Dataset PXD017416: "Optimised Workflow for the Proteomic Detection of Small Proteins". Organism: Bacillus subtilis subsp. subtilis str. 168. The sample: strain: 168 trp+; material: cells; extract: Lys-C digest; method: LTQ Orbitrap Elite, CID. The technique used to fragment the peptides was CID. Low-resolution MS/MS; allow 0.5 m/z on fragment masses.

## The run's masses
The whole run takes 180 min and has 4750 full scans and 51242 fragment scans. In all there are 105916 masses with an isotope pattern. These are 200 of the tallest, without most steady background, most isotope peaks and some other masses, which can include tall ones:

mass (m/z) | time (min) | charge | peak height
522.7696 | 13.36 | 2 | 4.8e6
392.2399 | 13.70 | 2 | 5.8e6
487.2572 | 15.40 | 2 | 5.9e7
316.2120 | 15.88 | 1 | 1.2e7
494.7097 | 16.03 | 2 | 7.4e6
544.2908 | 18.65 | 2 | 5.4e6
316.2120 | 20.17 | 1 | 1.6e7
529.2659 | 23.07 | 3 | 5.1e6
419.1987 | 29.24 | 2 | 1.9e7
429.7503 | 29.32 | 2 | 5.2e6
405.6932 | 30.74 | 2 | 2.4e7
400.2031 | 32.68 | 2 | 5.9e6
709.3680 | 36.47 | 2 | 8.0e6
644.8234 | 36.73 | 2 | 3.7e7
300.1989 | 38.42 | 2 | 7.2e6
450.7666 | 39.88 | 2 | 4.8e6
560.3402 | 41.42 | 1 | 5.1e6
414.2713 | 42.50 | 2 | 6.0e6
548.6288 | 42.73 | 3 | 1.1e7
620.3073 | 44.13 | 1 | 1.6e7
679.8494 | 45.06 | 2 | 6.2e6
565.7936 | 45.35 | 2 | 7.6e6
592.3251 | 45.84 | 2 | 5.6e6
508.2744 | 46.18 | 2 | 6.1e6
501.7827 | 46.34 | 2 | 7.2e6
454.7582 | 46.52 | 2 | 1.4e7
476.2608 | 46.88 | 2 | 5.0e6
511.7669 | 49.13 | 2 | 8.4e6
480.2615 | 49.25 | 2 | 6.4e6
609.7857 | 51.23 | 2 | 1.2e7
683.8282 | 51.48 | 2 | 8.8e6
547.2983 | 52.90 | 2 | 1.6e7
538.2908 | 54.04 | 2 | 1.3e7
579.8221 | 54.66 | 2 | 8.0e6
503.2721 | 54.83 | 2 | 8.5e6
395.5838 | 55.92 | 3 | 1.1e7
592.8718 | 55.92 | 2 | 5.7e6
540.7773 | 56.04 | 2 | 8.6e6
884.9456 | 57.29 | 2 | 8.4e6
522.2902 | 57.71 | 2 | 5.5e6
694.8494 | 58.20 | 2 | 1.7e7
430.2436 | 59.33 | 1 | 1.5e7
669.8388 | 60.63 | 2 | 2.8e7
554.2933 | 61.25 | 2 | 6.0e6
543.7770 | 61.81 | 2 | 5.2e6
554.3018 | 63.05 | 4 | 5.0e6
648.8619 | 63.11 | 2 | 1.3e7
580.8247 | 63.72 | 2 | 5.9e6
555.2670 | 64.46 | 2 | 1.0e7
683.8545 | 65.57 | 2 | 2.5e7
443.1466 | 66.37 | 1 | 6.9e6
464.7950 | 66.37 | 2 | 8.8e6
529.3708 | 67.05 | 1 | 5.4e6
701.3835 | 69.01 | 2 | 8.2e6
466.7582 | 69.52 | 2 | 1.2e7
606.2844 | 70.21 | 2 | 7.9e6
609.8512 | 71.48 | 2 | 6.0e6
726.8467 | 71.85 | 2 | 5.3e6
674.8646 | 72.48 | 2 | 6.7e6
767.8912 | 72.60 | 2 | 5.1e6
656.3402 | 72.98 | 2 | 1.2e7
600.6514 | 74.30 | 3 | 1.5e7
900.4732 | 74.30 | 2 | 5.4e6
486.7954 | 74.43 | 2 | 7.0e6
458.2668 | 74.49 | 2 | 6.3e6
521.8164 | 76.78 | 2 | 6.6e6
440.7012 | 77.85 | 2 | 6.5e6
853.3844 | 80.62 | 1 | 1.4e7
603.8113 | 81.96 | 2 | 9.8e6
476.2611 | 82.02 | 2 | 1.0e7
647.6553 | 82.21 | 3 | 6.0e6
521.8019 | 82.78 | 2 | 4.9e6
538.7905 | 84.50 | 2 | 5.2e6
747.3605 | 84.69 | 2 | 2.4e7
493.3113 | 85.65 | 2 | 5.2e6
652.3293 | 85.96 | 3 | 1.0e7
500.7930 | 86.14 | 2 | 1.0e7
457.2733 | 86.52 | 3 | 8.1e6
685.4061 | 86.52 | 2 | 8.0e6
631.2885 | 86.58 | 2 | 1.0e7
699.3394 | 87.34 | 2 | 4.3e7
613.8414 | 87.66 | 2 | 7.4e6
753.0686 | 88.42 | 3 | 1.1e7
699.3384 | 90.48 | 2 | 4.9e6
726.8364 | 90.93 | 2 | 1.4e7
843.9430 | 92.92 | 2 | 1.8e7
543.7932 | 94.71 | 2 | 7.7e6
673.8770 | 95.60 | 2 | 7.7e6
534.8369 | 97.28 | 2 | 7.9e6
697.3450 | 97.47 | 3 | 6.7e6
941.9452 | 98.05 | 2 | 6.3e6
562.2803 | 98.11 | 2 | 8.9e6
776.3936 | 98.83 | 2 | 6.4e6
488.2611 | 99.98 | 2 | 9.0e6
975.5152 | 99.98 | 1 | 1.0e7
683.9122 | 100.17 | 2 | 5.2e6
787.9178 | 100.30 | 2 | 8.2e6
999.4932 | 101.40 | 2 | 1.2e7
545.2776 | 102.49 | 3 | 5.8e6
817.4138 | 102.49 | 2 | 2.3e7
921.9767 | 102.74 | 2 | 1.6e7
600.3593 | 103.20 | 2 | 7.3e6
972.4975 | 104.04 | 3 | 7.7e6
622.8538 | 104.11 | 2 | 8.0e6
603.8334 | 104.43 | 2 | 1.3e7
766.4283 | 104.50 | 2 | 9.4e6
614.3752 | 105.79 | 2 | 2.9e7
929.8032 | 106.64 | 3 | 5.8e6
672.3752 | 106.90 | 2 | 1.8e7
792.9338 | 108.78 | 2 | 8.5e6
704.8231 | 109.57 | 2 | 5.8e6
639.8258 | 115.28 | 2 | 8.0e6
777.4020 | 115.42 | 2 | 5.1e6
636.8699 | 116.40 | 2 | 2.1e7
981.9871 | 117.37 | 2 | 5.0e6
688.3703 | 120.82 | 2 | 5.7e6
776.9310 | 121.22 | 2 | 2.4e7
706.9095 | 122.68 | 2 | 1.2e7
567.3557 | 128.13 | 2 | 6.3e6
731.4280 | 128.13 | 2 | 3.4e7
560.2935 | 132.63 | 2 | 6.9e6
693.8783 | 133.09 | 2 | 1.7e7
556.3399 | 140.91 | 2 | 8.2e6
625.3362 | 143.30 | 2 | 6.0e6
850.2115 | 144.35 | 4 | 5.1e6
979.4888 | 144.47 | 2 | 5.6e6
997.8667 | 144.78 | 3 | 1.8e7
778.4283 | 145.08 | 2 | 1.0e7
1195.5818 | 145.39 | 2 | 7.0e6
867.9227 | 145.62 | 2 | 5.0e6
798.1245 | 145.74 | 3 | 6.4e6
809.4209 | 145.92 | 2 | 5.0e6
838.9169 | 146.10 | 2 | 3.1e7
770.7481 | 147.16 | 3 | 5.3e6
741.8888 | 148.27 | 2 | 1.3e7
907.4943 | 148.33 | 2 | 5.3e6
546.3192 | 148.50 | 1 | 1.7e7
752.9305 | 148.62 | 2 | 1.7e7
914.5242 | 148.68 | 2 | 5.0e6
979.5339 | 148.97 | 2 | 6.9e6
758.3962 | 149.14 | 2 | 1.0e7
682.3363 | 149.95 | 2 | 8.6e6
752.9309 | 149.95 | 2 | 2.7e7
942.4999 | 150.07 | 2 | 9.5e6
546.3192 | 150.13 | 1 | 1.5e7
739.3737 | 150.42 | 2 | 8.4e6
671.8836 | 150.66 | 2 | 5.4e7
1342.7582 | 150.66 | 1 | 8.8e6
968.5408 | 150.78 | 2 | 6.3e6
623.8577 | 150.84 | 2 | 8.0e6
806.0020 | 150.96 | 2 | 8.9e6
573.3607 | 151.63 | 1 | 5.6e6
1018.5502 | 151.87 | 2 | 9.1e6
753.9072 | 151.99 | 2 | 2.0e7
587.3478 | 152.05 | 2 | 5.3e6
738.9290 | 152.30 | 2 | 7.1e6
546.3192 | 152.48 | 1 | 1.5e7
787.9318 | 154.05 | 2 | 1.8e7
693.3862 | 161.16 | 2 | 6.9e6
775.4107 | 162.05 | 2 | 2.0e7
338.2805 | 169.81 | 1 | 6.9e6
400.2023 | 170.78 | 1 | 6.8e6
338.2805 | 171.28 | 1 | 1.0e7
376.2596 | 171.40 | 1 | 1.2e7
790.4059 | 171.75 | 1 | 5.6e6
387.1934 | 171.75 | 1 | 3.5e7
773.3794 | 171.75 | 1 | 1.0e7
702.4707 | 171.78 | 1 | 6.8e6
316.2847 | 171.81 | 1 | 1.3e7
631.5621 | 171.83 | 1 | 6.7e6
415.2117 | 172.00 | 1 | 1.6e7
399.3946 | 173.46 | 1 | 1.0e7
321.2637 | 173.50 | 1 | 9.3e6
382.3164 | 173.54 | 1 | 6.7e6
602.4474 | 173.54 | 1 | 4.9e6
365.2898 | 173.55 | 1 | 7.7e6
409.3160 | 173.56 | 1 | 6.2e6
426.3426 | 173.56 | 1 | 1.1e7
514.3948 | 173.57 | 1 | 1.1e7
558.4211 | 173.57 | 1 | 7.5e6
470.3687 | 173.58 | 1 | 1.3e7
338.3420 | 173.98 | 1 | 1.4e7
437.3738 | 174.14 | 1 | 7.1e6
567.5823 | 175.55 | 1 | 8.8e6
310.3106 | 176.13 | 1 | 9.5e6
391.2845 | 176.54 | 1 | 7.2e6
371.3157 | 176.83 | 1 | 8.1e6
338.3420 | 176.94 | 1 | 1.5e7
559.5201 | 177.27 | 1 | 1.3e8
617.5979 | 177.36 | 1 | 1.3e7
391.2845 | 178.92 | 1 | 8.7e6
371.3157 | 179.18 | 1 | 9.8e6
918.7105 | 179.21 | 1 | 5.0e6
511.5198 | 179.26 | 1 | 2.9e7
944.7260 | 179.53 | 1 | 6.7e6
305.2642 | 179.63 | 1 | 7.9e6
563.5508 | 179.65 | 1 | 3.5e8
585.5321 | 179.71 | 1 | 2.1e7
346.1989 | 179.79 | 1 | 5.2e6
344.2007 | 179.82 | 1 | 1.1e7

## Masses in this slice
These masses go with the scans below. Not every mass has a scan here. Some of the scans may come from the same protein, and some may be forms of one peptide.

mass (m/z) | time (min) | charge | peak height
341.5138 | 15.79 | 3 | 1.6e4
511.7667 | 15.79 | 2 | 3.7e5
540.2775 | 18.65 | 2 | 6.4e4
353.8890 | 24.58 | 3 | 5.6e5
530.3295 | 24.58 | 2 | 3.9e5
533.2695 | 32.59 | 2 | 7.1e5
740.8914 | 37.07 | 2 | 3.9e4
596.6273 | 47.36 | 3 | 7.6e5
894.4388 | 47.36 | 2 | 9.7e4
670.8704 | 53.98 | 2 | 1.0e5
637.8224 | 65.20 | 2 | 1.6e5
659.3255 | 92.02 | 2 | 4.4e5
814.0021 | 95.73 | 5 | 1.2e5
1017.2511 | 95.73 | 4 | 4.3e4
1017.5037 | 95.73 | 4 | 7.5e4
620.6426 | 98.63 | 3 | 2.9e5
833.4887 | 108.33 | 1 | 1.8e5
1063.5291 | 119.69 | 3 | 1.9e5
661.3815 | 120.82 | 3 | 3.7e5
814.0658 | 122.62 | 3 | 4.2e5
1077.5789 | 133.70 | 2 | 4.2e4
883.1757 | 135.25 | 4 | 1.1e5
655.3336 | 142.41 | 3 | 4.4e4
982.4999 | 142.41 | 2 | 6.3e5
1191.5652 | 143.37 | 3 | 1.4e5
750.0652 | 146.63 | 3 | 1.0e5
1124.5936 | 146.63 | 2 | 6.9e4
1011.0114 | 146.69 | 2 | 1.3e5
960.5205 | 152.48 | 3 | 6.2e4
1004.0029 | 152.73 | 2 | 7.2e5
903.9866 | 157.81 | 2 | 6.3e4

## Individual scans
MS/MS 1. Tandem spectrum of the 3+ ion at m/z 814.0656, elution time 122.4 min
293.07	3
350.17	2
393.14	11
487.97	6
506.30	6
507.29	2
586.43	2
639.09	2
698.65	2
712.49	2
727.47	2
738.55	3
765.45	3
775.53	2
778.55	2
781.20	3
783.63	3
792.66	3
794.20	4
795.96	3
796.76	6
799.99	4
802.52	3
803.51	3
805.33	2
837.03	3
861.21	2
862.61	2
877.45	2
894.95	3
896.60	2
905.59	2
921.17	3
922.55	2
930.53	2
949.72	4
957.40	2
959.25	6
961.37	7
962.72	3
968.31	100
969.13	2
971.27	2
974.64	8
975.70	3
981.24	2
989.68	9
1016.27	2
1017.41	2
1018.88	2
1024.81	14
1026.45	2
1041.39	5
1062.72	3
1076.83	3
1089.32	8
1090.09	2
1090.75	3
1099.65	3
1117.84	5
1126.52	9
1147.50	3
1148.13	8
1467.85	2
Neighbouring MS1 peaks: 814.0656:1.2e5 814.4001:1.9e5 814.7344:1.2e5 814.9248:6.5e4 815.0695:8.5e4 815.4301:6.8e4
Interpretation: (+43.01)-GYEIPIVHVNADDPEAC(+57.02)LSAVK
Match confidence: unlikely, 35%
Fragment assignments: {"877.45": "y8", "974.64": "y9", "968.31": "y18++", "1024.81": "y19++", "393.14": "b3", "506.30": "b4", "962.72": "b17++", "1062.72": "b19++", "507.29": "b4 13C", "975.70": "y9 13C"}

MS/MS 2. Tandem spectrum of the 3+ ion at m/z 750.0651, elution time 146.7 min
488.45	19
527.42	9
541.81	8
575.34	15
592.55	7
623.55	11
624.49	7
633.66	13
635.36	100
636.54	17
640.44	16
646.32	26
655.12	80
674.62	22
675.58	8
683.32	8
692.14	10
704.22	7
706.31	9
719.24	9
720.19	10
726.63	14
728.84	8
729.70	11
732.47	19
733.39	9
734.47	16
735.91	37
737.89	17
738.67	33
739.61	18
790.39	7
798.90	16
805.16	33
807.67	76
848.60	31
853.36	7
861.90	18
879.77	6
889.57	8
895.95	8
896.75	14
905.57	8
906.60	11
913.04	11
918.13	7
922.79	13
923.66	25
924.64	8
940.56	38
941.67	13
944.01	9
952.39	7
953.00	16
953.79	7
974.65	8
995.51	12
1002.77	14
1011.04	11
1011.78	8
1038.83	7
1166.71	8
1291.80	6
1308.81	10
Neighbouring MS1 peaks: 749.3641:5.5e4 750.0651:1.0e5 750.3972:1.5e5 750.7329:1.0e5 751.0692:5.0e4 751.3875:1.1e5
Interpretation: LNGELINWPESFNVFGK(+43.01)LK
Match confidence: probable, 85%
Fragment assignments: {"488.45": "y4", "635.36": "y5", "734.47": "y6", "848.60": "y7", "541.81": "y9++", "1308.81": "y11", "655.12": "y11++", "805.16": "y13++", "918.13": "y15++", "1011.04": "y17++", "674.62": "y17+++", "527.42": "b5", "640.44": "b6", "940.56": "b8", "1166.71": "b10", "807.67": "b14++", "1291.80": "y11-NH3", "692.14": "b12-H2O++", "636.54": "y5 13C", "941.67": "b8 13C"}

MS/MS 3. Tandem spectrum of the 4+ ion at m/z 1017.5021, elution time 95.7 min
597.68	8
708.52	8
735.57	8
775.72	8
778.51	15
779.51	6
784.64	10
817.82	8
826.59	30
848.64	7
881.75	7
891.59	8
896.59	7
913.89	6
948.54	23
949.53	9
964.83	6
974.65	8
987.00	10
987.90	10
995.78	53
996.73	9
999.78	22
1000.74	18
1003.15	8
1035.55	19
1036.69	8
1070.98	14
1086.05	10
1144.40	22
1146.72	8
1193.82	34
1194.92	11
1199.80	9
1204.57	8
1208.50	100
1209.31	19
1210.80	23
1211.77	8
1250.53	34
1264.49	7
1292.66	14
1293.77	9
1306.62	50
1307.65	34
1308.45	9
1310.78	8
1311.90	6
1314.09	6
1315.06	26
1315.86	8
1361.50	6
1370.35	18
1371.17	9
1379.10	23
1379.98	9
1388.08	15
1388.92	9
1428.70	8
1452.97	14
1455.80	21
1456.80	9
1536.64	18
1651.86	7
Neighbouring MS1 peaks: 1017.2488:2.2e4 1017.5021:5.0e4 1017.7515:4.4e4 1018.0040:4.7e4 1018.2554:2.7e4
Interpretation: SLLRNPNTVSEVQELSESRFQ(+0.98)PVYEQSGLSHDYEK
Match confidence: likely, 65%
Other contenders: SLLRNPNTVSEVQ(+0.98)ELSESRFQPVYEQSGLSHDYEK (unlikely, 10%)
These differ only in where the modification sits.
Fragment assignments for the first candidate: {"891.59": "y7", "948.54": "y8", "1035.55": "y9", "1292.66": "y11", "1455.80": "y12", "1651.86": "y14", "826.59": "y14++", "964.83": "y16++", "1250.53": "y21++", "1428.70": "y24++", "896.59": "b8", "995.78": "b9", "1211.77": "b11", "1310.78": "b12", "784.64": "b14++", "1070.98": "b19++", "1144.40": "b20++", "1208.50": "b21++", "1306.62": "b23++", "1452.97": "b25++", "1370.35": "y23-H2O++", "1199.80": "b21-H2O++", "778.51": "y6 or b7-NH3", "1193.82": "b11-H2O or y20++", "949.53": "y8 13C", "996.73": "b9 13C", "1036.69": "y9 13C", "1311.90": "b12 13C", "1456.80": "y12 13C"}

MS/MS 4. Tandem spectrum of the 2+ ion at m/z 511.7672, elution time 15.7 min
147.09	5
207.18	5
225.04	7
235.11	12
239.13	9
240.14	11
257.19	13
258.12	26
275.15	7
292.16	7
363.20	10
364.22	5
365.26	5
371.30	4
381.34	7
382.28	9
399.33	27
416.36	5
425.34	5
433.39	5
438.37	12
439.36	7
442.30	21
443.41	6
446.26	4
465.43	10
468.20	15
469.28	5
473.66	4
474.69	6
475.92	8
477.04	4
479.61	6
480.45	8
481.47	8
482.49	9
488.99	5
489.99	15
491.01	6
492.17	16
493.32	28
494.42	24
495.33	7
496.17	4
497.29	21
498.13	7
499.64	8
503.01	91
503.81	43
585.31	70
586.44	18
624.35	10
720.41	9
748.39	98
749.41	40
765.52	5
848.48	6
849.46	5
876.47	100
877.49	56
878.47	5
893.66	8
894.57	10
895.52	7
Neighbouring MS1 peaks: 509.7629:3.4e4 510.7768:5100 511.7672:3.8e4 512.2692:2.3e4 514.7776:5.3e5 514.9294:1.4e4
Interpretation: RIEDAYQK
Match confidence: confident, 99%
Fragment assignments: {"147.09": "y1", "275.15": "y2", "438.37": "y3", "624.35": "y5", "399.33": "b3", "585.31": "b5", "748.39": "b6", "876.47": "b7", "257.19": "y2-H2O", "381.34": "b3-H2O", "382.28": "b3-NH3", "497.29": "b4-NH3", "371.30": "a3", "720.41": "a6", "258.12": "y2-NH3 or b4++", "503.01": "prec-H2O++", "498.13": "b4-NH3 13C", "586.44": "b5 13C", "749.41": "b6 13C", "877.49": "b7 13C"}

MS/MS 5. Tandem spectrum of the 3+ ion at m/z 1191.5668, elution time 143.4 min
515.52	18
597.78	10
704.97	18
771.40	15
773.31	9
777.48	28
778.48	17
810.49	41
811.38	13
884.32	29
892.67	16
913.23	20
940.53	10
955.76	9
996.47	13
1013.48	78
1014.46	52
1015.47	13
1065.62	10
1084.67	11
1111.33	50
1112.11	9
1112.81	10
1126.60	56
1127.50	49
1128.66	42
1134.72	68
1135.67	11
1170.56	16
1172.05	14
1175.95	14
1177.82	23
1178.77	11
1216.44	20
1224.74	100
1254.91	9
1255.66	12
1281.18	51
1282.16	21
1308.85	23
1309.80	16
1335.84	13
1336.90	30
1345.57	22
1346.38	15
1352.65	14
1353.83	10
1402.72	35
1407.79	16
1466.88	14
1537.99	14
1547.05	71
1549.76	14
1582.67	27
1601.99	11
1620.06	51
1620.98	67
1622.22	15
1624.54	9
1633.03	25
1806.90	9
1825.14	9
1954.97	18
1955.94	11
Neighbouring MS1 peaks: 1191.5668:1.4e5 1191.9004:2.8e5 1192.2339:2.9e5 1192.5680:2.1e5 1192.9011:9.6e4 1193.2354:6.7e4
Interpretation: (+43.01)-EHTAC(+57.02)EIELPEPVSNGFPDVDTSIDFDVLRK
Match confidence: unlikely, 35%
Fragment assignments: {"515.52": "y4", "777.48": "y6", "892.67": "y7", "1308.85": "y11", "1407.79": "y12", "1620.06": "y14", "810.49": "y14++", "1111.33": "y20++", "1175.95": "y21++", "1345.57": "y24++", "1134.72": "y30+++", "771.40": "b6", "1126.60": "b9", "1352.65": "b11", "1806.90": "b16", "1601.99": "y14-H2O", "884.32": "y15++ or b7", "1013.48": "b8 or y18++", "778.48": "y6 13C", "1127.50": "b9 13C", "1309.80": "y11 13C", "1353.83": "b11 13C"}

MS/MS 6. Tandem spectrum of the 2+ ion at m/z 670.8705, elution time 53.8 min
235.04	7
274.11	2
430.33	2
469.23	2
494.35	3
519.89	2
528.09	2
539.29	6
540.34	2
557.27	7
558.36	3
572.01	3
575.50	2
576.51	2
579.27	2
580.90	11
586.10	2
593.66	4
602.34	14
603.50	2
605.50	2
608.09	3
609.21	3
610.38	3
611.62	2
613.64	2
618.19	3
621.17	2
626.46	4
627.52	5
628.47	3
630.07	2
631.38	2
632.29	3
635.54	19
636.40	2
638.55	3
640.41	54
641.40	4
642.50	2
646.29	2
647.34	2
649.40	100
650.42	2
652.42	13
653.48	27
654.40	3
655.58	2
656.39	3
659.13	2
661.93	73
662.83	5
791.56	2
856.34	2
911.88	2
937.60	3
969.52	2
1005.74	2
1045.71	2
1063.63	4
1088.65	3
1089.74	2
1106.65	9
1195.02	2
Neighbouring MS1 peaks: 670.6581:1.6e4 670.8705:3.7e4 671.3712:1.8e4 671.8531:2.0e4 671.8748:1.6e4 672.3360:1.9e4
Interpretation: HPTVKQIFAEK(+43.01)
Match confidence: unlikely, 35%
Fragment assignments: {"1106.65": "y9", "602.34": "y10++", "235.04": "b2", "632.29": "y5-H2O", "1088.65": "y9-H2O", "661.93": "prec-H2O++", "1089.74": "y9-H2O 13C"}

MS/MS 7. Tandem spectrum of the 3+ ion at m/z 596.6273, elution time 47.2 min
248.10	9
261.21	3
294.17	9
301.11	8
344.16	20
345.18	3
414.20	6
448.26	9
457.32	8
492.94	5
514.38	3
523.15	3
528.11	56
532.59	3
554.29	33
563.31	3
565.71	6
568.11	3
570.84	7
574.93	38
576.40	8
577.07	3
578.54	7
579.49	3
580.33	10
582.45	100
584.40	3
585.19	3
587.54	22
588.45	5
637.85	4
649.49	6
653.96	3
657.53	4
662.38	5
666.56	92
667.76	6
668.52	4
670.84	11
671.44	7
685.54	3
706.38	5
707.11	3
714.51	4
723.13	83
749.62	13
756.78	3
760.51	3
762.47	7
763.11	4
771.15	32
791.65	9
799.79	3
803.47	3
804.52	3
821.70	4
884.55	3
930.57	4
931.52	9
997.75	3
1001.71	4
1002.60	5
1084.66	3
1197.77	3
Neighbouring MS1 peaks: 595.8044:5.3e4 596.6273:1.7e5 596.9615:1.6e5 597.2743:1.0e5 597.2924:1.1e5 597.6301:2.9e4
Interpretation: (+43.01)-YHLGANRELQDAETK
Match confidence: probable, 85%
Fragment assignments: {"248.10": "y2", "448.26": "y4", "563.31": "y5", "637.85": "y11++", "666.56": "y12++", "723.13": "y13++", "791.65": "y14++", "528.11": "y14+++", "344.16": "b2", "457.32": "b3", "585.19": "b5", "492.94": "b8++", "670.84": "b11++", "706.38": "b12++", "771.15": "b13++"}

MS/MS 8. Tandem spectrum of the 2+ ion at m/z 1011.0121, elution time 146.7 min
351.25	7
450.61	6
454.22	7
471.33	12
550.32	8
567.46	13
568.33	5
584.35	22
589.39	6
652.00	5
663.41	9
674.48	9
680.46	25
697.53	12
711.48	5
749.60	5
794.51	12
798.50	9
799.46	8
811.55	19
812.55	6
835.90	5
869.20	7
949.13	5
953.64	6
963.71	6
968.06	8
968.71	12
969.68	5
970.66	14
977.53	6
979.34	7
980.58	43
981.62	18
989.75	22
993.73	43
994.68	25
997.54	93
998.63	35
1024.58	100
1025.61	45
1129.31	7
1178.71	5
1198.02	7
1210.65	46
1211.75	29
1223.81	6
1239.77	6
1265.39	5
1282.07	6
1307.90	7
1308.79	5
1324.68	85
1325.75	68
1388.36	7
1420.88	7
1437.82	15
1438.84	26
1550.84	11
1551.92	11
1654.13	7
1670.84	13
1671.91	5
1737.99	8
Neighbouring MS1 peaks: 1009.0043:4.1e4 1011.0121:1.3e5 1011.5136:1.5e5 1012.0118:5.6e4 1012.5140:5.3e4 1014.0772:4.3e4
Interpretation: (+57.02)-LNGELINWPESFNVFGK
Match confidence: possible, 45%
Other contenders: LNGE(+57.02)LINWPESFNVFGK (unlikely, 5%)
These differ only in where the modification sits.
Fragment assignments for the first candidate: {"351.25": "y3", "711.48": "y6", "798.50": "y7", "1024.58": "y9", "1210.65": "y10", "1324.68": "y11", "1437.82": "y12", "1550.84": "y13", "869.20": "y15++", "471.33": "b4", "584.35": "b5", "697.53": "b6", "811.55": "b7", "997.54": "b8", "1223.81": "b10", "1670.84": "b14", "1420.88": "y12-NH3", "454.22": "b4-NH3", "567.46": "b5-NH3", "680.46": "b6-NH3", "794.51": "b7-NH3", "980.58": "b8-NH3", "568.33": "b5-NH3 13C", "812.55": "b7 13C", "981.62": "b8-NH3 13C", "998.63": "b8 13C", "1025.61": "y9 13C", "1211.75": "y10 13C", "1325.75": "y11 13C", "1551.92": "y13 13C", "1671.91": "b14 13C"}

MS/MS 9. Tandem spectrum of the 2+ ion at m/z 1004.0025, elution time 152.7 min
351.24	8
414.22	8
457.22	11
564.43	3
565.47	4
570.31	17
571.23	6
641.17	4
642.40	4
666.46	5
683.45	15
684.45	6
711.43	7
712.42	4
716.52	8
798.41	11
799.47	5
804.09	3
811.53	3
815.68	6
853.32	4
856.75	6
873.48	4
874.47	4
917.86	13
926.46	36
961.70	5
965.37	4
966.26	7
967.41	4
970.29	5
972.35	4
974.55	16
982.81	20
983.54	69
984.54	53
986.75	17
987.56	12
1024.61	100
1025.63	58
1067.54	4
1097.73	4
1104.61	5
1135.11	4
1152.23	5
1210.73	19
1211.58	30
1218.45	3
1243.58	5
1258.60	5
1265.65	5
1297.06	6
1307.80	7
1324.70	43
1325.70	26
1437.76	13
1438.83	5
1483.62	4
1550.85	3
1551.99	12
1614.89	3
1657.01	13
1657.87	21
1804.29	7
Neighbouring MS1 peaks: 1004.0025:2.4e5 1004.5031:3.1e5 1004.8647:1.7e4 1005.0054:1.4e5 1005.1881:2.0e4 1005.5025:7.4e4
Interpretation: (+43.01)-LNGELINWPESFNVFGK
Match confidence: probable, 85%
Fragment assignments: {"351.24": "y3", "564.43": "y5", "711.43": "y6", "798.41": "y7", "1024.61": "y9", "1210.73": "y10", "1324.70": "y11", "1437.76": "y12", "1550.85": "y13", "457.22": "b4", "570.31": "b5", "683.45": "b6", "983.54": "b8", "1657.01": "b14", "666.46": "b6-NH3", "571.23": "b5 13C", "684.45": "b6 13C", "712.42": "y6 13C", "799.47": "y7 13C", "984.54": "b8 13C", "1025.63": "y9 13C", "1325.70": "y11 13C", "1438.83": "y12 13C"}

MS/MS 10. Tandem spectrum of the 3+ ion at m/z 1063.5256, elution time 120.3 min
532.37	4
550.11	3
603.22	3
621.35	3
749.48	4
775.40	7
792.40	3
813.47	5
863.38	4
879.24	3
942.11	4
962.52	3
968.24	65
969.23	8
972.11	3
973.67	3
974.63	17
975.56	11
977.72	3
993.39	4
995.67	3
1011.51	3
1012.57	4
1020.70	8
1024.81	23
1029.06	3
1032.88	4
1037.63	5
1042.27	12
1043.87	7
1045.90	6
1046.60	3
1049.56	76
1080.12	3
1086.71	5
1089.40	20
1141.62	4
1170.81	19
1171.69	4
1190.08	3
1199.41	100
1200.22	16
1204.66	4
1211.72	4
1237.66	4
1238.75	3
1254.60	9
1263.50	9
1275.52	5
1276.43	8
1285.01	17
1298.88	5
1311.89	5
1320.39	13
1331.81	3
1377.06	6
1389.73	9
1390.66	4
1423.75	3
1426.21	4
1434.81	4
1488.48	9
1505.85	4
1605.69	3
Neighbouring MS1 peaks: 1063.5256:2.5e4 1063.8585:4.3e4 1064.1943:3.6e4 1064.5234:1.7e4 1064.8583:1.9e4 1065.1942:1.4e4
Interpretation: YASDLAK(+43.01)GYEIPIVHVNADDPEAC(+57.02)LSAVK
Match confidence: probable, 85%
Fragment assignments: {"974.63": "y9", "1204.66": "y11", "1275.52": "y12", "1389.73": "y13", "1488.48": "y14", "813.47": "y15++", "968.24": "y18++", "1024.81": "y19++", "1170.81": "y21++", "1199.41": "y22++", "1285.01": "y23++", "1320.39": "y24++", "550.11": "b5", "621.35": "b6", "792.40": "b7", "1012.57": "b9", "1141.62": "b10", "1254.60": "b11", "1237.66": "b11-NH3", "1089.40": "y10 or y20++", "975.56": "y9 13C", "1238.75": "b11-NH3 13C", "1390.66": "y13 13C"}

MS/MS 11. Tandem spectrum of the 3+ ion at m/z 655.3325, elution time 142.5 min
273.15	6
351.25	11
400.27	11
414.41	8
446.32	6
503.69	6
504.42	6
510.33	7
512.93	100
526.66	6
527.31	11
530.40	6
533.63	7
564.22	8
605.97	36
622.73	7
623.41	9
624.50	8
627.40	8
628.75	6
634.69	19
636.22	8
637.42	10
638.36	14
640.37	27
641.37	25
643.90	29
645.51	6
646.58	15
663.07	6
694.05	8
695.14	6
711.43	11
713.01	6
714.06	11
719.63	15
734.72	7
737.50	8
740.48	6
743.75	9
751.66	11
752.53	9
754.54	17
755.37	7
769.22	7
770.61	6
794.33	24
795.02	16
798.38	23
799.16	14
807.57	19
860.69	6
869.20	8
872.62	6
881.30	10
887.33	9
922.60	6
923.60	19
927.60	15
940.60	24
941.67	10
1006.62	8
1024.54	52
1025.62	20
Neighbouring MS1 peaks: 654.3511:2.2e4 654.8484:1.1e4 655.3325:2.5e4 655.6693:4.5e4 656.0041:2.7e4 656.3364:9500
Against scan 9, this peptide measures about 43.01 Da lighter. Shared peaks include that scan's y3, y5, y6, y7 and y9. Moved by the same mass: that scan's b5 to 527.31, b6 to 640.37, b8 to 940.60.
Interpretation: LNGELINWPESFNVFGK
Match confidence: confident, 99%
Fragment assignments: {"351.25": "y3", "564.22": "y5", "711.43": "y6", "798.38": "y7", "927.60": "y8", "1024.54": "y9", "512.93": "y9++", "605.97": "y10++", "663.07": "y11++", "719.63": "y12++", "869.20": "y15++", "527.31": "b5", "640.37": "b6", "754.54": "b7", "940.60": "b8", "627.40": "b11++", "807.57": "b14++", "881.30": "b15++", "623.41": "b6-NH3", "737.50": "b7-NH3", "922.60": "b8-H2O", "755.37": "b7 13C", "941.67": "b8 13C", "1025.62": "y9 13C"}

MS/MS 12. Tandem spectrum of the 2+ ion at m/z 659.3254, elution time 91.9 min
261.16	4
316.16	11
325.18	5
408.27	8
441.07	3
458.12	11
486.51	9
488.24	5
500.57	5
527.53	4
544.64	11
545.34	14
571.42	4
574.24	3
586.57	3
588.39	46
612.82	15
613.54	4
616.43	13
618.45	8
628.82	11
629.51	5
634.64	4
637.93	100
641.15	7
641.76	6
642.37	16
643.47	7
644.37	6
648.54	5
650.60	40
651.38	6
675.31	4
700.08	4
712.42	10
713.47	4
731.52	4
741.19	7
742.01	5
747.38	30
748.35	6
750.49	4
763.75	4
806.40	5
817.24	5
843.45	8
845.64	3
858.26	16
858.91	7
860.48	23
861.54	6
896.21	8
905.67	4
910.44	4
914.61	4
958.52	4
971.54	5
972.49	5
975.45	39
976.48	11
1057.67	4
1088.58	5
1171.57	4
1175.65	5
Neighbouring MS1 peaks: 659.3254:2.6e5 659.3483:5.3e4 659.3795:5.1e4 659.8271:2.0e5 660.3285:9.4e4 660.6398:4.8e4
Interpretation: (+43.01)-VSIDISDHFNK
Match confidence: likely, 80%
Fragment assignments: {"261.16": "y2", "408.27": "y3", "545.34": "y4", "747.38": "y6", "860.48": "y7", "975.45": "y8", "488.24": "y8++", "1088.58": "y9", "544.64": "y9++", "1175.65": "y10", "588.39": "y10++", "458.12": "b4", "571.42": "b5", "910.44": "b8", "1057.67": "b9", "1171.57": "b10", "642.37": "y5-H2O", "843.45": "y7-NH3", "958.52": "y8-NH3", "325.18": "b3-H2O", "650.60": "prec-H2O++", "643.47": "y5-H2O 13C", "748.35": "y6 13C", "861.54": "y7 13C", "976.48": "y8 13C"}

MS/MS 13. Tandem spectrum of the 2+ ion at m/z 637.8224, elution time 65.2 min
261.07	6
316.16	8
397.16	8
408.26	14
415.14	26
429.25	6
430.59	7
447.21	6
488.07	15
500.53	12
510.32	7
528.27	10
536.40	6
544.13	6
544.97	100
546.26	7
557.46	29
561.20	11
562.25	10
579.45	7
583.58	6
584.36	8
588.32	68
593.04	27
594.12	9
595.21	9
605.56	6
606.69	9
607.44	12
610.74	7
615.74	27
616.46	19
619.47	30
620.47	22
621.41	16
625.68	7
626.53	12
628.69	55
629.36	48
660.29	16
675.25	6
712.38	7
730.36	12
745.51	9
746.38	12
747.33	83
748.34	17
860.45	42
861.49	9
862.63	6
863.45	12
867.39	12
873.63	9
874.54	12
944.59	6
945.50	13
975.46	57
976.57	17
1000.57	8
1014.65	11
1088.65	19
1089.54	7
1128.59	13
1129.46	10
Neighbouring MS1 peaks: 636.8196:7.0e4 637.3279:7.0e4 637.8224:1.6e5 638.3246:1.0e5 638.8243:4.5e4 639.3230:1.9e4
Interpretation: VSIDISDHFNK
Match confidence: confident, 99%
Fragment assignments: {"261.07": "y2", "408.26": "y3", "660.29": "y5", "747.33": "y6", "860.45": "y7", "975.46": "y8", "1088.65": "y9", "544.97": "y9++", "588.32": "y10++", "415.14": "b4", "528.27": "b5", "730.36": "b7", "867.39": "b8", "1128.59": "b10", "397.16": "b4-H2O", "510.32": "b5-H2O", "712.38": "b7-H2O", "628.69": "prec-H2O++", "748.34": "y6 13C", "861.49": "y7 13C", "976.57": "y8 13C", "1089.54": "y9 13C", "1129.46": "b10 13C"}

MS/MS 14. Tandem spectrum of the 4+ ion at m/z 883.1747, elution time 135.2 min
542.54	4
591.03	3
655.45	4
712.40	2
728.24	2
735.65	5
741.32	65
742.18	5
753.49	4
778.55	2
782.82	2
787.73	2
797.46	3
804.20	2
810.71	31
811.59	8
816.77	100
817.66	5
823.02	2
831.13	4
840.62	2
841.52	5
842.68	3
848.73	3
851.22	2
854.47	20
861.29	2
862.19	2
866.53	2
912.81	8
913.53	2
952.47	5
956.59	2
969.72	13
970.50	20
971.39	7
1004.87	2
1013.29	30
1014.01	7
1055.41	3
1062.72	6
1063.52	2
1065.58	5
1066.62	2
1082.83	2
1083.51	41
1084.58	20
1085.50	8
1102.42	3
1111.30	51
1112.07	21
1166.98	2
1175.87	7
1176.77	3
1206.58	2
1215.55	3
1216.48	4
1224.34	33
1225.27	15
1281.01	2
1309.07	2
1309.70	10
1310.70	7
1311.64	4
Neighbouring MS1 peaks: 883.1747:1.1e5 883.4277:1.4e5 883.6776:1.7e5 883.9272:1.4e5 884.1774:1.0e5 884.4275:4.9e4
Interpretation: EHTAC(+57.02)EIELPEPVSNGFPDVDTSIDFDVLRK
Match confidence: probable, 90%
Fragment assignments: {"969.72": "y17++", "1013.29": "y18++", "1111.30": "y20++", "741.32": "y20+++", "1224.34": "y22++", "816.77": "y22+++", "728.24": "b6", "841.52": "b7", "970.50": "b8", "1083.51": "b9", "1309.70": "b11", "952.47": "b8-H2O", "1065.58": "b9-H2O", "810.71": "y14++ or y22-H2O+++", "842.68": "b7 13C", "971.39": "b8 13C", "1066.62": "b9-H2O 13C", "1084.58": "b9 13C", "1310.70": "b11 13C"}

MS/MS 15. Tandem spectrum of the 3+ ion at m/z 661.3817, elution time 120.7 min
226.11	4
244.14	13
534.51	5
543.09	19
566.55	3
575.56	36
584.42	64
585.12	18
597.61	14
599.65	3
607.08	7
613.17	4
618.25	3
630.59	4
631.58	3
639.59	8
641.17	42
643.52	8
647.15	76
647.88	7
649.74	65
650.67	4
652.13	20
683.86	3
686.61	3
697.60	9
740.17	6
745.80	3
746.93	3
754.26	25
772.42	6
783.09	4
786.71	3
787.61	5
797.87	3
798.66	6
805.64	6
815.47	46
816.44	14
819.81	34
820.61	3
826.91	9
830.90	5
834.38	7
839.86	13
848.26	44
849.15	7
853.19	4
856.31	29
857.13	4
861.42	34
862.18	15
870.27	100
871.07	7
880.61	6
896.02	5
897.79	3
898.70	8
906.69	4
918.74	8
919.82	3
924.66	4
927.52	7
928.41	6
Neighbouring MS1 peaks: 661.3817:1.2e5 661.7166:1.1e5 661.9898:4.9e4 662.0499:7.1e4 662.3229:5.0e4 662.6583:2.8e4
Interpretation: (+43.01)-MLLREEIRPLVIMTPK
Match confidence: probable, 85%
Fragment assignments: {"244.14": "y2", "898.70": "y8", "584.42": "y10++", "848.26": "y14++", "686.61": "b5", "815.47": "b6", "543.09": "b8++", "647.88": "b10++", "697.60": "b11++", "754.26": "b12++", "819.81": "b13++", "870.27": "b14++", "918.74": "b15++", "816.44": "b6 13C"}

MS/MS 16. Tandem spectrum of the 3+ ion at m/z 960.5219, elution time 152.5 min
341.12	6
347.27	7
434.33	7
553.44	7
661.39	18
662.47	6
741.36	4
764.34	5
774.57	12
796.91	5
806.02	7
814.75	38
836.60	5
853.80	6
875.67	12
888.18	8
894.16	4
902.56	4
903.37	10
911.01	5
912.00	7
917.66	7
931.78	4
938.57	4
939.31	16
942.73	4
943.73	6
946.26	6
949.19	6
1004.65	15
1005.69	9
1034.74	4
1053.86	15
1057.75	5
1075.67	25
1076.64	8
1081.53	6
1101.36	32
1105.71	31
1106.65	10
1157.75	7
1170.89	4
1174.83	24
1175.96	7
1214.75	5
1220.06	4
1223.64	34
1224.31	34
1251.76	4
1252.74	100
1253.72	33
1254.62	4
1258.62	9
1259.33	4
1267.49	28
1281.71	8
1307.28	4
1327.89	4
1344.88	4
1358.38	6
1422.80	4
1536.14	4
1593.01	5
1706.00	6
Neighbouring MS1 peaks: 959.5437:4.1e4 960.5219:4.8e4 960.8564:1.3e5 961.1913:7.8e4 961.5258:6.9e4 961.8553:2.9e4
Interpretation: no confident match

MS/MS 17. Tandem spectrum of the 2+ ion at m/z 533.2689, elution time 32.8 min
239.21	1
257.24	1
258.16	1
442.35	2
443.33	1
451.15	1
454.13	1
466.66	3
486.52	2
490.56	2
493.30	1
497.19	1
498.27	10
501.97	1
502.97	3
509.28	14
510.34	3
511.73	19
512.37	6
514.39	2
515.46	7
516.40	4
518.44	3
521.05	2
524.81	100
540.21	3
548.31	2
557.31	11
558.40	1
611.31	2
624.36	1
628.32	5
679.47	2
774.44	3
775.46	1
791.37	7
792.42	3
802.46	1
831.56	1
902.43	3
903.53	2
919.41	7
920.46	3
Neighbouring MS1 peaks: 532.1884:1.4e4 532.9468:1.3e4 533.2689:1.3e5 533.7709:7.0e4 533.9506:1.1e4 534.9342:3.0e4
Against scan 4, the neutral mass is about 43.00 Da heavier. Shifted by that mass: that scan's b5 to 628.32, b6 to 791.37, b7 to 919.41.
Interpretation: (+43.01)-RIEDAYQK
Match confidence: probable, 85%
Fragment assignments: {"509.28": "y4", "557.31": "b4", "628.32": "b5", "791.37": "b6", "919.41": "b7", "540.21": "b4-NH3", "774.44": "b6-NH3", "902.43": "b7-NH3", "510.34": "y4 13C", "558.40": "b4 13C", "775.46": "b6-NH3 13C", "792.42": "b6 13C", "903.53": "b7-NH3 13C", "920.46": "b7 13C"}

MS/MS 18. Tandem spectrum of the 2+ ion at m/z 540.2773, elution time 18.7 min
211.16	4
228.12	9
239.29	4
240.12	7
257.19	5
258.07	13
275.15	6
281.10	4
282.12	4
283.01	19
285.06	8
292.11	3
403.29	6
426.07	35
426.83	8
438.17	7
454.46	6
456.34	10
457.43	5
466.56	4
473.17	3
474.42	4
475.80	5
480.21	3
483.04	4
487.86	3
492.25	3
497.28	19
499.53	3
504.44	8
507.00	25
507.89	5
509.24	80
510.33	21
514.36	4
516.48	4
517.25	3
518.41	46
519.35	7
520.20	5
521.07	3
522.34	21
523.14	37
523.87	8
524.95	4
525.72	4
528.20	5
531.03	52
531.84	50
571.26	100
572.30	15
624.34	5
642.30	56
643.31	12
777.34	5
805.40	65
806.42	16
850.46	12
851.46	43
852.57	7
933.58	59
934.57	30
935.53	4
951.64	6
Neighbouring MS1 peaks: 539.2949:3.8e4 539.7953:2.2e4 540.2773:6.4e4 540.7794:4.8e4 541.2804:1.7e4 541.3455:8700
Interpretation: (+57.02)-RIEDAYQK
Match confidence: possible, 50%
Other contenders: RIE(+57.02)DAYQK (unlikely, 10%)
These differ only in where the modification sits.
Fragment assignments for the first candidate: {"275.15": "y2", "509.24": "y4", "456.34": "b3", "571.26": "b4", "642.30": "b5", "805.40": "b6", "933.58": "b7", "257.19": "y2-H2O", "258.07": "y2-NH3", "492.25": "y4-NH3", "777.34": "a6", "531.03": "prec-H2O++", "510.33": "y4 13C", "572.30": "b4 13C", "643.31": "b5 13C", "806.42": "b6 13C", "934.57": "b7 13C"}

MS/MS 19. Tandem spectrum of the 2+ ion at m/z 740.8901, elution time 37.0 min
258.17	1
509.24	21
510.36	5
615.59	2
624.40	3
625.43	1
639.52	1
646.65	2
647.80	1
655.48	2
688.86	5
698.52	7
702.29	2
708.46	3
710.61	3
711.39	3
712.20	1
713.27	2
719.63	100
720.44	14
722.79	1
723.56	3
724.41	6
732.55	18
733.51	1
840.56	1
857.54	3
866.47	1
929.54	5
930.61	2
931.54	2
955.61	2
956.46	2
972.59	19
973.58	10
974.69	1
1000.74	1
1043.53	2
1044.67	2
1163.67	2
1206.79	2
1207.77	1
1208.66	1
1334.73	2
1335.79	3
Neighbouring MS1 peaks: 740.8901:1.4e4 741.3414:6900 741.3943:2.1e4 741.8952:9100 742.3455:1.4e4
Compared with scan 17, this peptide measures about 415.24 Da heavier. The peaks in common include scan 17's y4. Shifted by that mass: scan 17's b4 to 972.59 (b8 here), b6 to 1206.79 (b10 here), b7 to 1334.73 (b11 here).
Interpretation: SVTK(+43.01)RIEDAYQK
Match confidence: likely, 65%
Other contenders: (+43.01)-SVTKRIEDAYQK (unlikely, 15%)
These differ only in where the modification sits.
Fragment assignments for the first candidate: {"509.24": "y4", "624.40": "y5", "857.54": "b7", "972.59": "b8", "1206.79": "b10", "1334.73": "b11", "710.61": "b6-H2O", "955.61": "b8-NH3", "510.36": "y4 13C", "625.43": "y5 13C", "973.58": "b8 13C", "1207.77": "b10 13C"}

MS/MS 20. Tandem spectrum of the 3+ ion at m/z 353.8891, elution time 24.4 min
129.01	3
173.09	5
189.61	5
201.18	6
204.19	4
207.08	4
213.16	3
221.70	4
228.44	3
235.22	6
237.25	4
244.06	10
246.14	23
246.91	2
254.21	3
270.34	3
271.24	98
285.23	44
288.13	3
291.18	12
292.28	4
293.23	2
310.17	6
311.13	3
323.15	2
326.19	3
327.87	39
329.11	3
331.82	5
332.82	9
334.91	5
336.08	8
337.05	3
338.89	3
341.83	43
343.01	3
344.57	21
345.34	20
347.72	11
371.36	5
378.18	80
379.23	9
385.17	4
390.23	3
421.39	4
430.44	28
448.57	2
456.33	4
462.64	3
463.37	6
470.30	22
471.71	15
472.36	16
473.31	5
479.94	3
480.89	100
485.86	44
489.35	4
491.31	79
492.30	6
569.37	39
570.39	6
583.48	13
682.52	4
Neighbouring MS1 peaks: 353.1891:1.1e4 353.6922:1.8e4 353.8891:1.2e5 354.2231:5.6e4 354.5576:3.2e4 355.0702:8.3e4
Interpretation: VTRLVLSSGK
Match confidence: confident, 99%
Fragment assignments: {"204.19": "y2", "291.18": "y3", "378.18": "y4", "491.31": "y5", "246.14": "y5++", "430.44": "y8++", "480.89": "y9++", "201.18": "b2", "470.30": "b4", "569.37": "b5", "285.23": "b5++", "682.52": "b6", "341.83": "b6++", "332.82": "b6-H2O++", "173.09": "a2", "379.23": "y4 13C", "492.30": "y5 13C", "570.39": "b5 13C"}

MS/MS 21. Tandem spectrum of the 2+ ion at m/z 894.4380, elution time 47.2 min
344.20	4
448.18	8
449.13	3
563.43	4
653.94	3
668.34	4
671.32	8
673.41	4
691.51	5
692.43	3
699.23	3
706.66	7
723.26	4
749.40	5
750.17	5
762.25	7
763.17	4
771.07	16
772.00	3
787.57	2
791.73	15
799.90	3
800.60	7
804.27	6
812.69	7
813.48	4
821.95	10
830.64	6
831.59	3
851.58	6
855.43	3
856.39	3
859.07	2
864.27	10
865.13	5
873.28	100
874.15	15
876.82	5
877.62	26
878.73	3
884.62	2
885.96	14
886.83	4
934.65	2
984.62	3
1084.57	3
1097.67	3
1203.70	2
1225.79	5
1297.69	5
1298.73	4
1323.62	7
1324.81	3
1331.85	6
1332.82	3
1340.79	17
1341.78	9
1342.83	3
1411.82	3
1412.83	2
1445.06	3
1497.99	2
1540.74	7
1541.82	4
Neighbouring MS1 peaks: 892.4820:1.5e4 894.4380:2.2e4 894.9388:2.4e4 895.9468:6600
The same neutral mass as scan 7, at another charge and at about the same time. The peaks in common include that scan's b2, b13++, y4, y5 and y14++.
Interpretation: (+43.01)-YHLGANRELQDAETK
Match confidence: probable, 90%
Fragment assignments: {"448.18": "y4", "563.43": "y5", "691.51": "y6", "1203.70": "y10", "1331.85": "y12", "791.73": "y14++", "344.20": "b2", "699.23": "b6", "855.43": "b7", "984.62": "b8", "1097.67": "b9", "1225.79": "b10", "1340.79": "b11", "1411.82": "b12", "1540.74": "b13", "771.07": "b13++", "673.41": "y6-H2O", "1323.62": "b11-NH3", "671.32": "a6", "449.13": "y4 13C", "692.43": "y6 13C", "1324.81": "b11-NH3 13C", "1332.82": "y12 13C", "1341.78": "b11 13C", "1412.83": "b12 13C", "1541.82": "b13 13C"}

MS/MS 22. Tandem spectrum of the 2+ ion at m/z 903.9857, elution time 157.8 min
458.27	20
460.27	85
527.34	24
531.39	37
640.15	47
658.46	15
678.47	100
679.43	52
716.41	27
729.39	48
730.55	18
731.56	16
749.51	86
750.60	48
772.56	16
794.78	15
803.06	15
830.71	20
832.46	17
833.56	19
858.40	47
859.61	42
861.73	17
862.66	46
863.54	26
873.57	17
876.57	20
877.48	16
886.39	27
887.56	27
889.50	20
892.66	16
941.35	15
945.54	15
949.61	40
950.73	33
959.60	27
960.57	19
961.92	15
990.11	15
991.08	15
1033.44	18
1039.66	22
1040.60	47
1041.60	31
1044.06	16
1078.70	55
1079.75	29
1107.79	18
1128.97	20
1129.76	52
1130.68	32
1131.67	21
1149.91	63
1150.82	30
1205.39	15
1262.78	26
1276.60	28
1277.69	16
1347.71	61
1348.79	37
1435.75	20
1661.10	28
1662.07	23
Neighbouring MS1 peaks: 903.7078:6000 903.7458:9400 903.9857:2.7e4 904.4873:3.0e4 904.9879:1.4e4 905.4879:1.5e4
Interpretation: (+43.01)-VEWSLAESLAFASILK
Match confidence: probable, 85%
Fragment assignments: {"460.27": "y4", "531.39": "y5", "678.47": "y6", "749.51": "y7", "862.66": "y8", "949.61": "y9", "1078.70": "y10", "1262.78": "y12", "458.27": "b3", "658.46": "b5", "729.39": "b6", "858.40": "b7", "945.54": "b8", "1276.60": "b11", "1347.71": "b12", "527.34": "b4-H2O", "679.43": "y6 13C", "730.55": "b6 13C", "750.60": "y7 13C", "863.54": "y8 13C", "1079.75": "y10 13C", "1277.69": "b11 13C", "1348.79": "b12 13C"}

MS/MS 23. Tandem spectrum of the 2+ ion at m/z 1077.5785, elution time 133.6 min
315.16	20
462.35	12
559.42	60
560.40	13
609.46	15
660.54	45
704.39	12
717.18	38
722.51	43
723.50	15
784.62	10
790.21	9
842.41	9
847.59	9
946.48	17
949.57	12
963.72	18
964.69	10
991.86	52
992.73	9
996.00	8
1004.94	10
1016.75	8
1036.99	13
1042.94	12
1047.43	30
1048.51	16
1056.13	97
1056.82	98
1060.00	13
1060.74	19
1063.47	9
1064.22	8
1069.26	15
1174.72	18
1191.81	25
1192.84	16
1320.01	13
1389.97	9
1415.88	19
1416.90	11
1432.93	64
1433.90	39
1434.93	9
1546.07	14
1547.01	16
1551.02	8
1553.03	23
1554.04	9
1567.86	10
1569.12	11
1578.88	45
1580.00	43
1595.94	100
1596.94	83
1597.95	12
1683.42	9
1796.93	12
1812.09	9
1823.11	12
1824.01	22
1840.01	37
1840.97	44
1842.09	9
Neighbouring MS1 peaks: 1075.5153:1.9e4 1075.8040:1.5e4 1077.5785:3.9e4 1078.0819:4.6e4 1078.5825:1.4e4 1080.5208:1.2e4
Interpretation: (+43.01)-EWLHIARIEQLYPFPAK
Match confidence: likely, 80%
Fragment assignments: {"462.35": "y4", "559.42": "y5", "963.72": "y8", "1432.93": "y12", "1546.07": "y13", "991.86": "y16++", "609.46": "b4", "949.57": "b7", "1191.81": "b9", "660.54": "b10++", "1595.94": "b12", "1840.01": "b14", "704.39": "b5-H2O", "1174.72": "b9-NH3", "1578.88": "b12-NH3", "1823.11": "b14-NH3", "1812.09": "a14", "717.18": "y12++ or b11++", "722.51": "y6 or b5", "1415.88": "b11-NH3 or y12-NH3", "560.40": "y5 13C", "964.69": "y8 13C", "1192.84": "b9 13C", "1433.90": "y12 13C", "1547.01": "y13 13C", "1580.00": "b12-NH3 13C", "1596.94": "b12 13C", "1840.97": "b14 13C"}

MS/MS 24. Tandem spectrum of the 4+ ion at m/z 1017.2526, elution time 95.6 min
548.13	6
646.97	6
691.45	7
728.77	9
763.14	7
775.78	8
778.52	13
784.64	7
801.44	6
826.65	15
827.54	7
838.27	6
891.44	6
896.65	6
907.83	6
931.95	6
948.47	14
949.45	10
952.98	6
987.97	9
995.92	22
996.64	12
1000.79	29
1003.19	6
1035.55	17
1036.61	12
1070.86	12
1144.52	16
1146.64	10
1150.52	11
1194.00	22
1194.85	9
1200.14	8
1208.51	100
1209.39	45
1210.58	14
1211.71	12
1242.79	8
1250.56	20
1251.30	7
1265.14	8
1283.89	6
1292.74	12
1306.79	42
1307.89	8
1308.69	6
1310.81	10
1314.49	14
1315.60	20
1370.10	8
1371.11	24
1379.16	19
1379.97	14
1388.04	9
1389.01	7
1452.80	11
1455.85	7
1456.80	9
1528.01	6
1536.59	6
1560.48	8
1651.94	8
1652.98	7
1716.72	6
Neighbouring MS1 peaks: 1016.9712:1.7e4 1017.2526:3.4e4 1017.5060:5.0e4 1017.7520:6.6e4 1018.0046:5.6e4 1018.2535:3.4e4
Interpretation: SLLRNPNTVSEVQELSESRFQPVYEQSGLSHDYEK
Match confidence: confident, 99%
Fragment assignments: {"691.45": "y5", "778.52": "y6", "891.44": "y7", "948.47": "y8", "1035.55": "y9", "1292.74": "y11", "1455.85": "y12", "728.77": "y12++", "1651.94": "y14", "826.65": "y14++", "1150.52": "y19++", "1250.56": "y21++", "1536.59": "y26++", "896.65": "b8", "1310.81": "b12", "784.64": "b14++", "1070.86": "b19++", "1144.52": "b20++", "1208.51": "b21++", "1388.04": "b24++", "1146.64": "y10-NH3", "995.92": "y25+++ or b9", "1194.00": "y20++ or y31-H2O+++", "949.45": "y8 13C", "1036.61": "y9 13C", "1652.98": "y14 13C"}

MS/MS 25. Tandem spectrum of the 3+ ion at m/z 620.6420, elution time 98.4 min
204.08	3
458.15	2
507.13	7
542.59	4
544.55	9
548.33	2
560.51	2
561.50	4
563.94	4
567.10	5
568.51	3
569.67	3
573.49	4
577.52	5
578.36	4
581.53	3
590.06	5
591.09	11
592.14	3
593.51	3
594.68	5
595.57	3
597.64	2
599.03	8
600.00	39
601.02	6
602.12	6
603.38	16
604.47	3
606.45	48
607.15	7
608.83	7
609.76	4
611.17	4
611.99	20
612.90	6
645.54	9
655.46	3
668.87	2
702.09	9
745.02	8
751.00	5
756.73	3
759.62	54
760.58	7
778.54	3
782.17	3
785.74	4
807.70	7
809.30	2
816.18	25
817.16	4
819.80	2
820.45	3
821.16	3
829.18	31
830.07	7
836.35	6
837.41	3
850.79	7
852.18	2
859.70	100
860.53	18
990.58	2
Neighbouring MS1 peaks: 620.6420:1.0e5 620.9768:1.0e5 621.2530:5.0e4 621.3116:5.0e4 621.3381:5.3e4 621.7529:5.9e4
Interpretation: (+43.01)-VSIDISDHFNKLEDGK
Match confidence: probable, 85%
Fragment assignments: {"204.08": "y2", "645.54": "y11++", "702.09": "y12++", "759.62": "y13++", "816.18": "y14++", "859.70": "y15++", "458.15": "b4", "829.18": "b14++", "544.55": "y9++ or y14+++"}

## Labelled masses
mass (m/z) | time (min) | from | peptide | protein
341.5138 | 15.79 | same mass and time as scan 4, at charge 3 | RIEDAYQK | odhA
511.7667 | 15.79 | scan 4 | RIEDAYQK | odhA
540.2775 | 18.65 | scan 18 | (+57.02)-RIEDAYQK (only a guess) | odhA, if the peptide is right
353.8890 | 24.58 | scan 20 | VTRLVLSSGK | odhA
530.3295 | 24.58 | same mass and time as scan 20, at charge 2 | VTRLVLSSGK | odhA
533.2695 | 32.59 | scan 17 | (+43.01)-RIEDAYQK | odhA
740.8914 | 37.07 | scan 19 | SVTK(+43.01)RIEDAYQK (site uncertain) | odhA
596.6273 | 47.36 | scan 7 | (+43.01)-YHLGANRELQDAETK | odhA
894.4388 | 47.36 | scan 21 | (+43.01)-YHLGANRELQDAETK | odhA
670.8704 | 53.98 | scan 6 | HPTVKQIFAEK(+43.01) (only a guess) | odhA, if the peptide is right
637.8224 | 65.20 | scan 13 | VSIDISDHFNK | odhA
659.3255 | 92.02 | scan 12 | (+43.01)-VSIDISDHFNK (uncertain) | odhA, if the peptide is right
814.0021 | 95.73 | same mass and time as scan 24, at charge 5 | SLLRNPNTVSEVQELSESRFQPVYEQSGLSHDYEK | odhA
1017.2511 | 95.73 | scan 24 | SLLRNPNTVSEVQELSESRFQPVYEQSGLSHDYEK | odhA
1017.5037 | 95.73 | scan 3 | SLLRNPNTVSEVQELSESRFQ(+0.98)PVYEQSGLSHDYEK (uncertain) | odhA, if the peptide is right
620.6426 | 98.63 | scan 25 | (+43.01)-VSIDISDHFNKLEDGK | odhA
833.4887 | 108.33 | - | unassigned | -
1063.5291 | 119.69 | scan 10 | YASDLAK(+43.01)GYEIPIVHVNADDPEAC(+57.02)LSAVK | odhA
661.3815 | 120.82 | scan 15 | (+43.01)-MLLREEIRPLVIMTPK | odhA
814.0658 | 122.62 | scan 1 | (+43.01)-GYEIPIVHVNADDPEAC(+57.02)LSAVK (only a guess) | odhA, if the peptide is right
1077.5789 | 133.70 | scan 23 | (+43.01)-EWLHIARIEQLYPFPAK (uncertain) | odhA, if the peptide is right
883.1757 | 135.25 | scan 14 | EHTAC(+57.02)EIELPEPVSNGFPDVDTSIDFDVLRK | odhA
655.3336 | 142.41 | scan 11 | LNGELINWPESFNVFGK | odhA
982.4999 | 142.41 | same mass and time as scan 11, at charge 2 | LNGELINWPESFNVFGK | odhA
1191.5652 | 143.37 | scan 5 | (+43.01)-EHTAC(+57.02)EIELPEPVSNGFPDVDTSIDFDVLRK (only a guess) | odhA, if the peptide is right
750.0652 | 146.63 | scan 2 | LNGELINWPESFNVFGK(+43.01)LK | odhA
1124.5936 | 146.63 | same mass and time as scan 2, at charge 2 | LNGELINWPESFNVFGK(+43.01)LK | odhA
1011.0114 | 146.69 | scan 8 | (+57.02)-LNGELINWPESFNVFGK (only a guess) | odhA, if the peptide is right
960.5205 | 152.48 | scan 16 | unassigned | -
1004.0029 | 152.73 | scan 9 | (+43.01)-LNGELINWPESFNVFGK | odhA
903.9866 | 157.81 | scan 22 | (+43.01)-VEWSLAESLAFASILK | odhA

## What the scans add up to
- Scans 2, 4, 7, 9, 10, 11, 13, 14, 15, 17, 19, 20, 21, 22, 24 and 25: 13 peptides of 2-oxoglutarate dehydrogenase E1 component (odhA, P23129). These scans cover residues 297-311, 412-440, 513-524, 530-579, 595-610 and 771-847 of its 944 residues. Scans 1, 3, 5, 6, 8, 12, 18 and 23 may belong here too.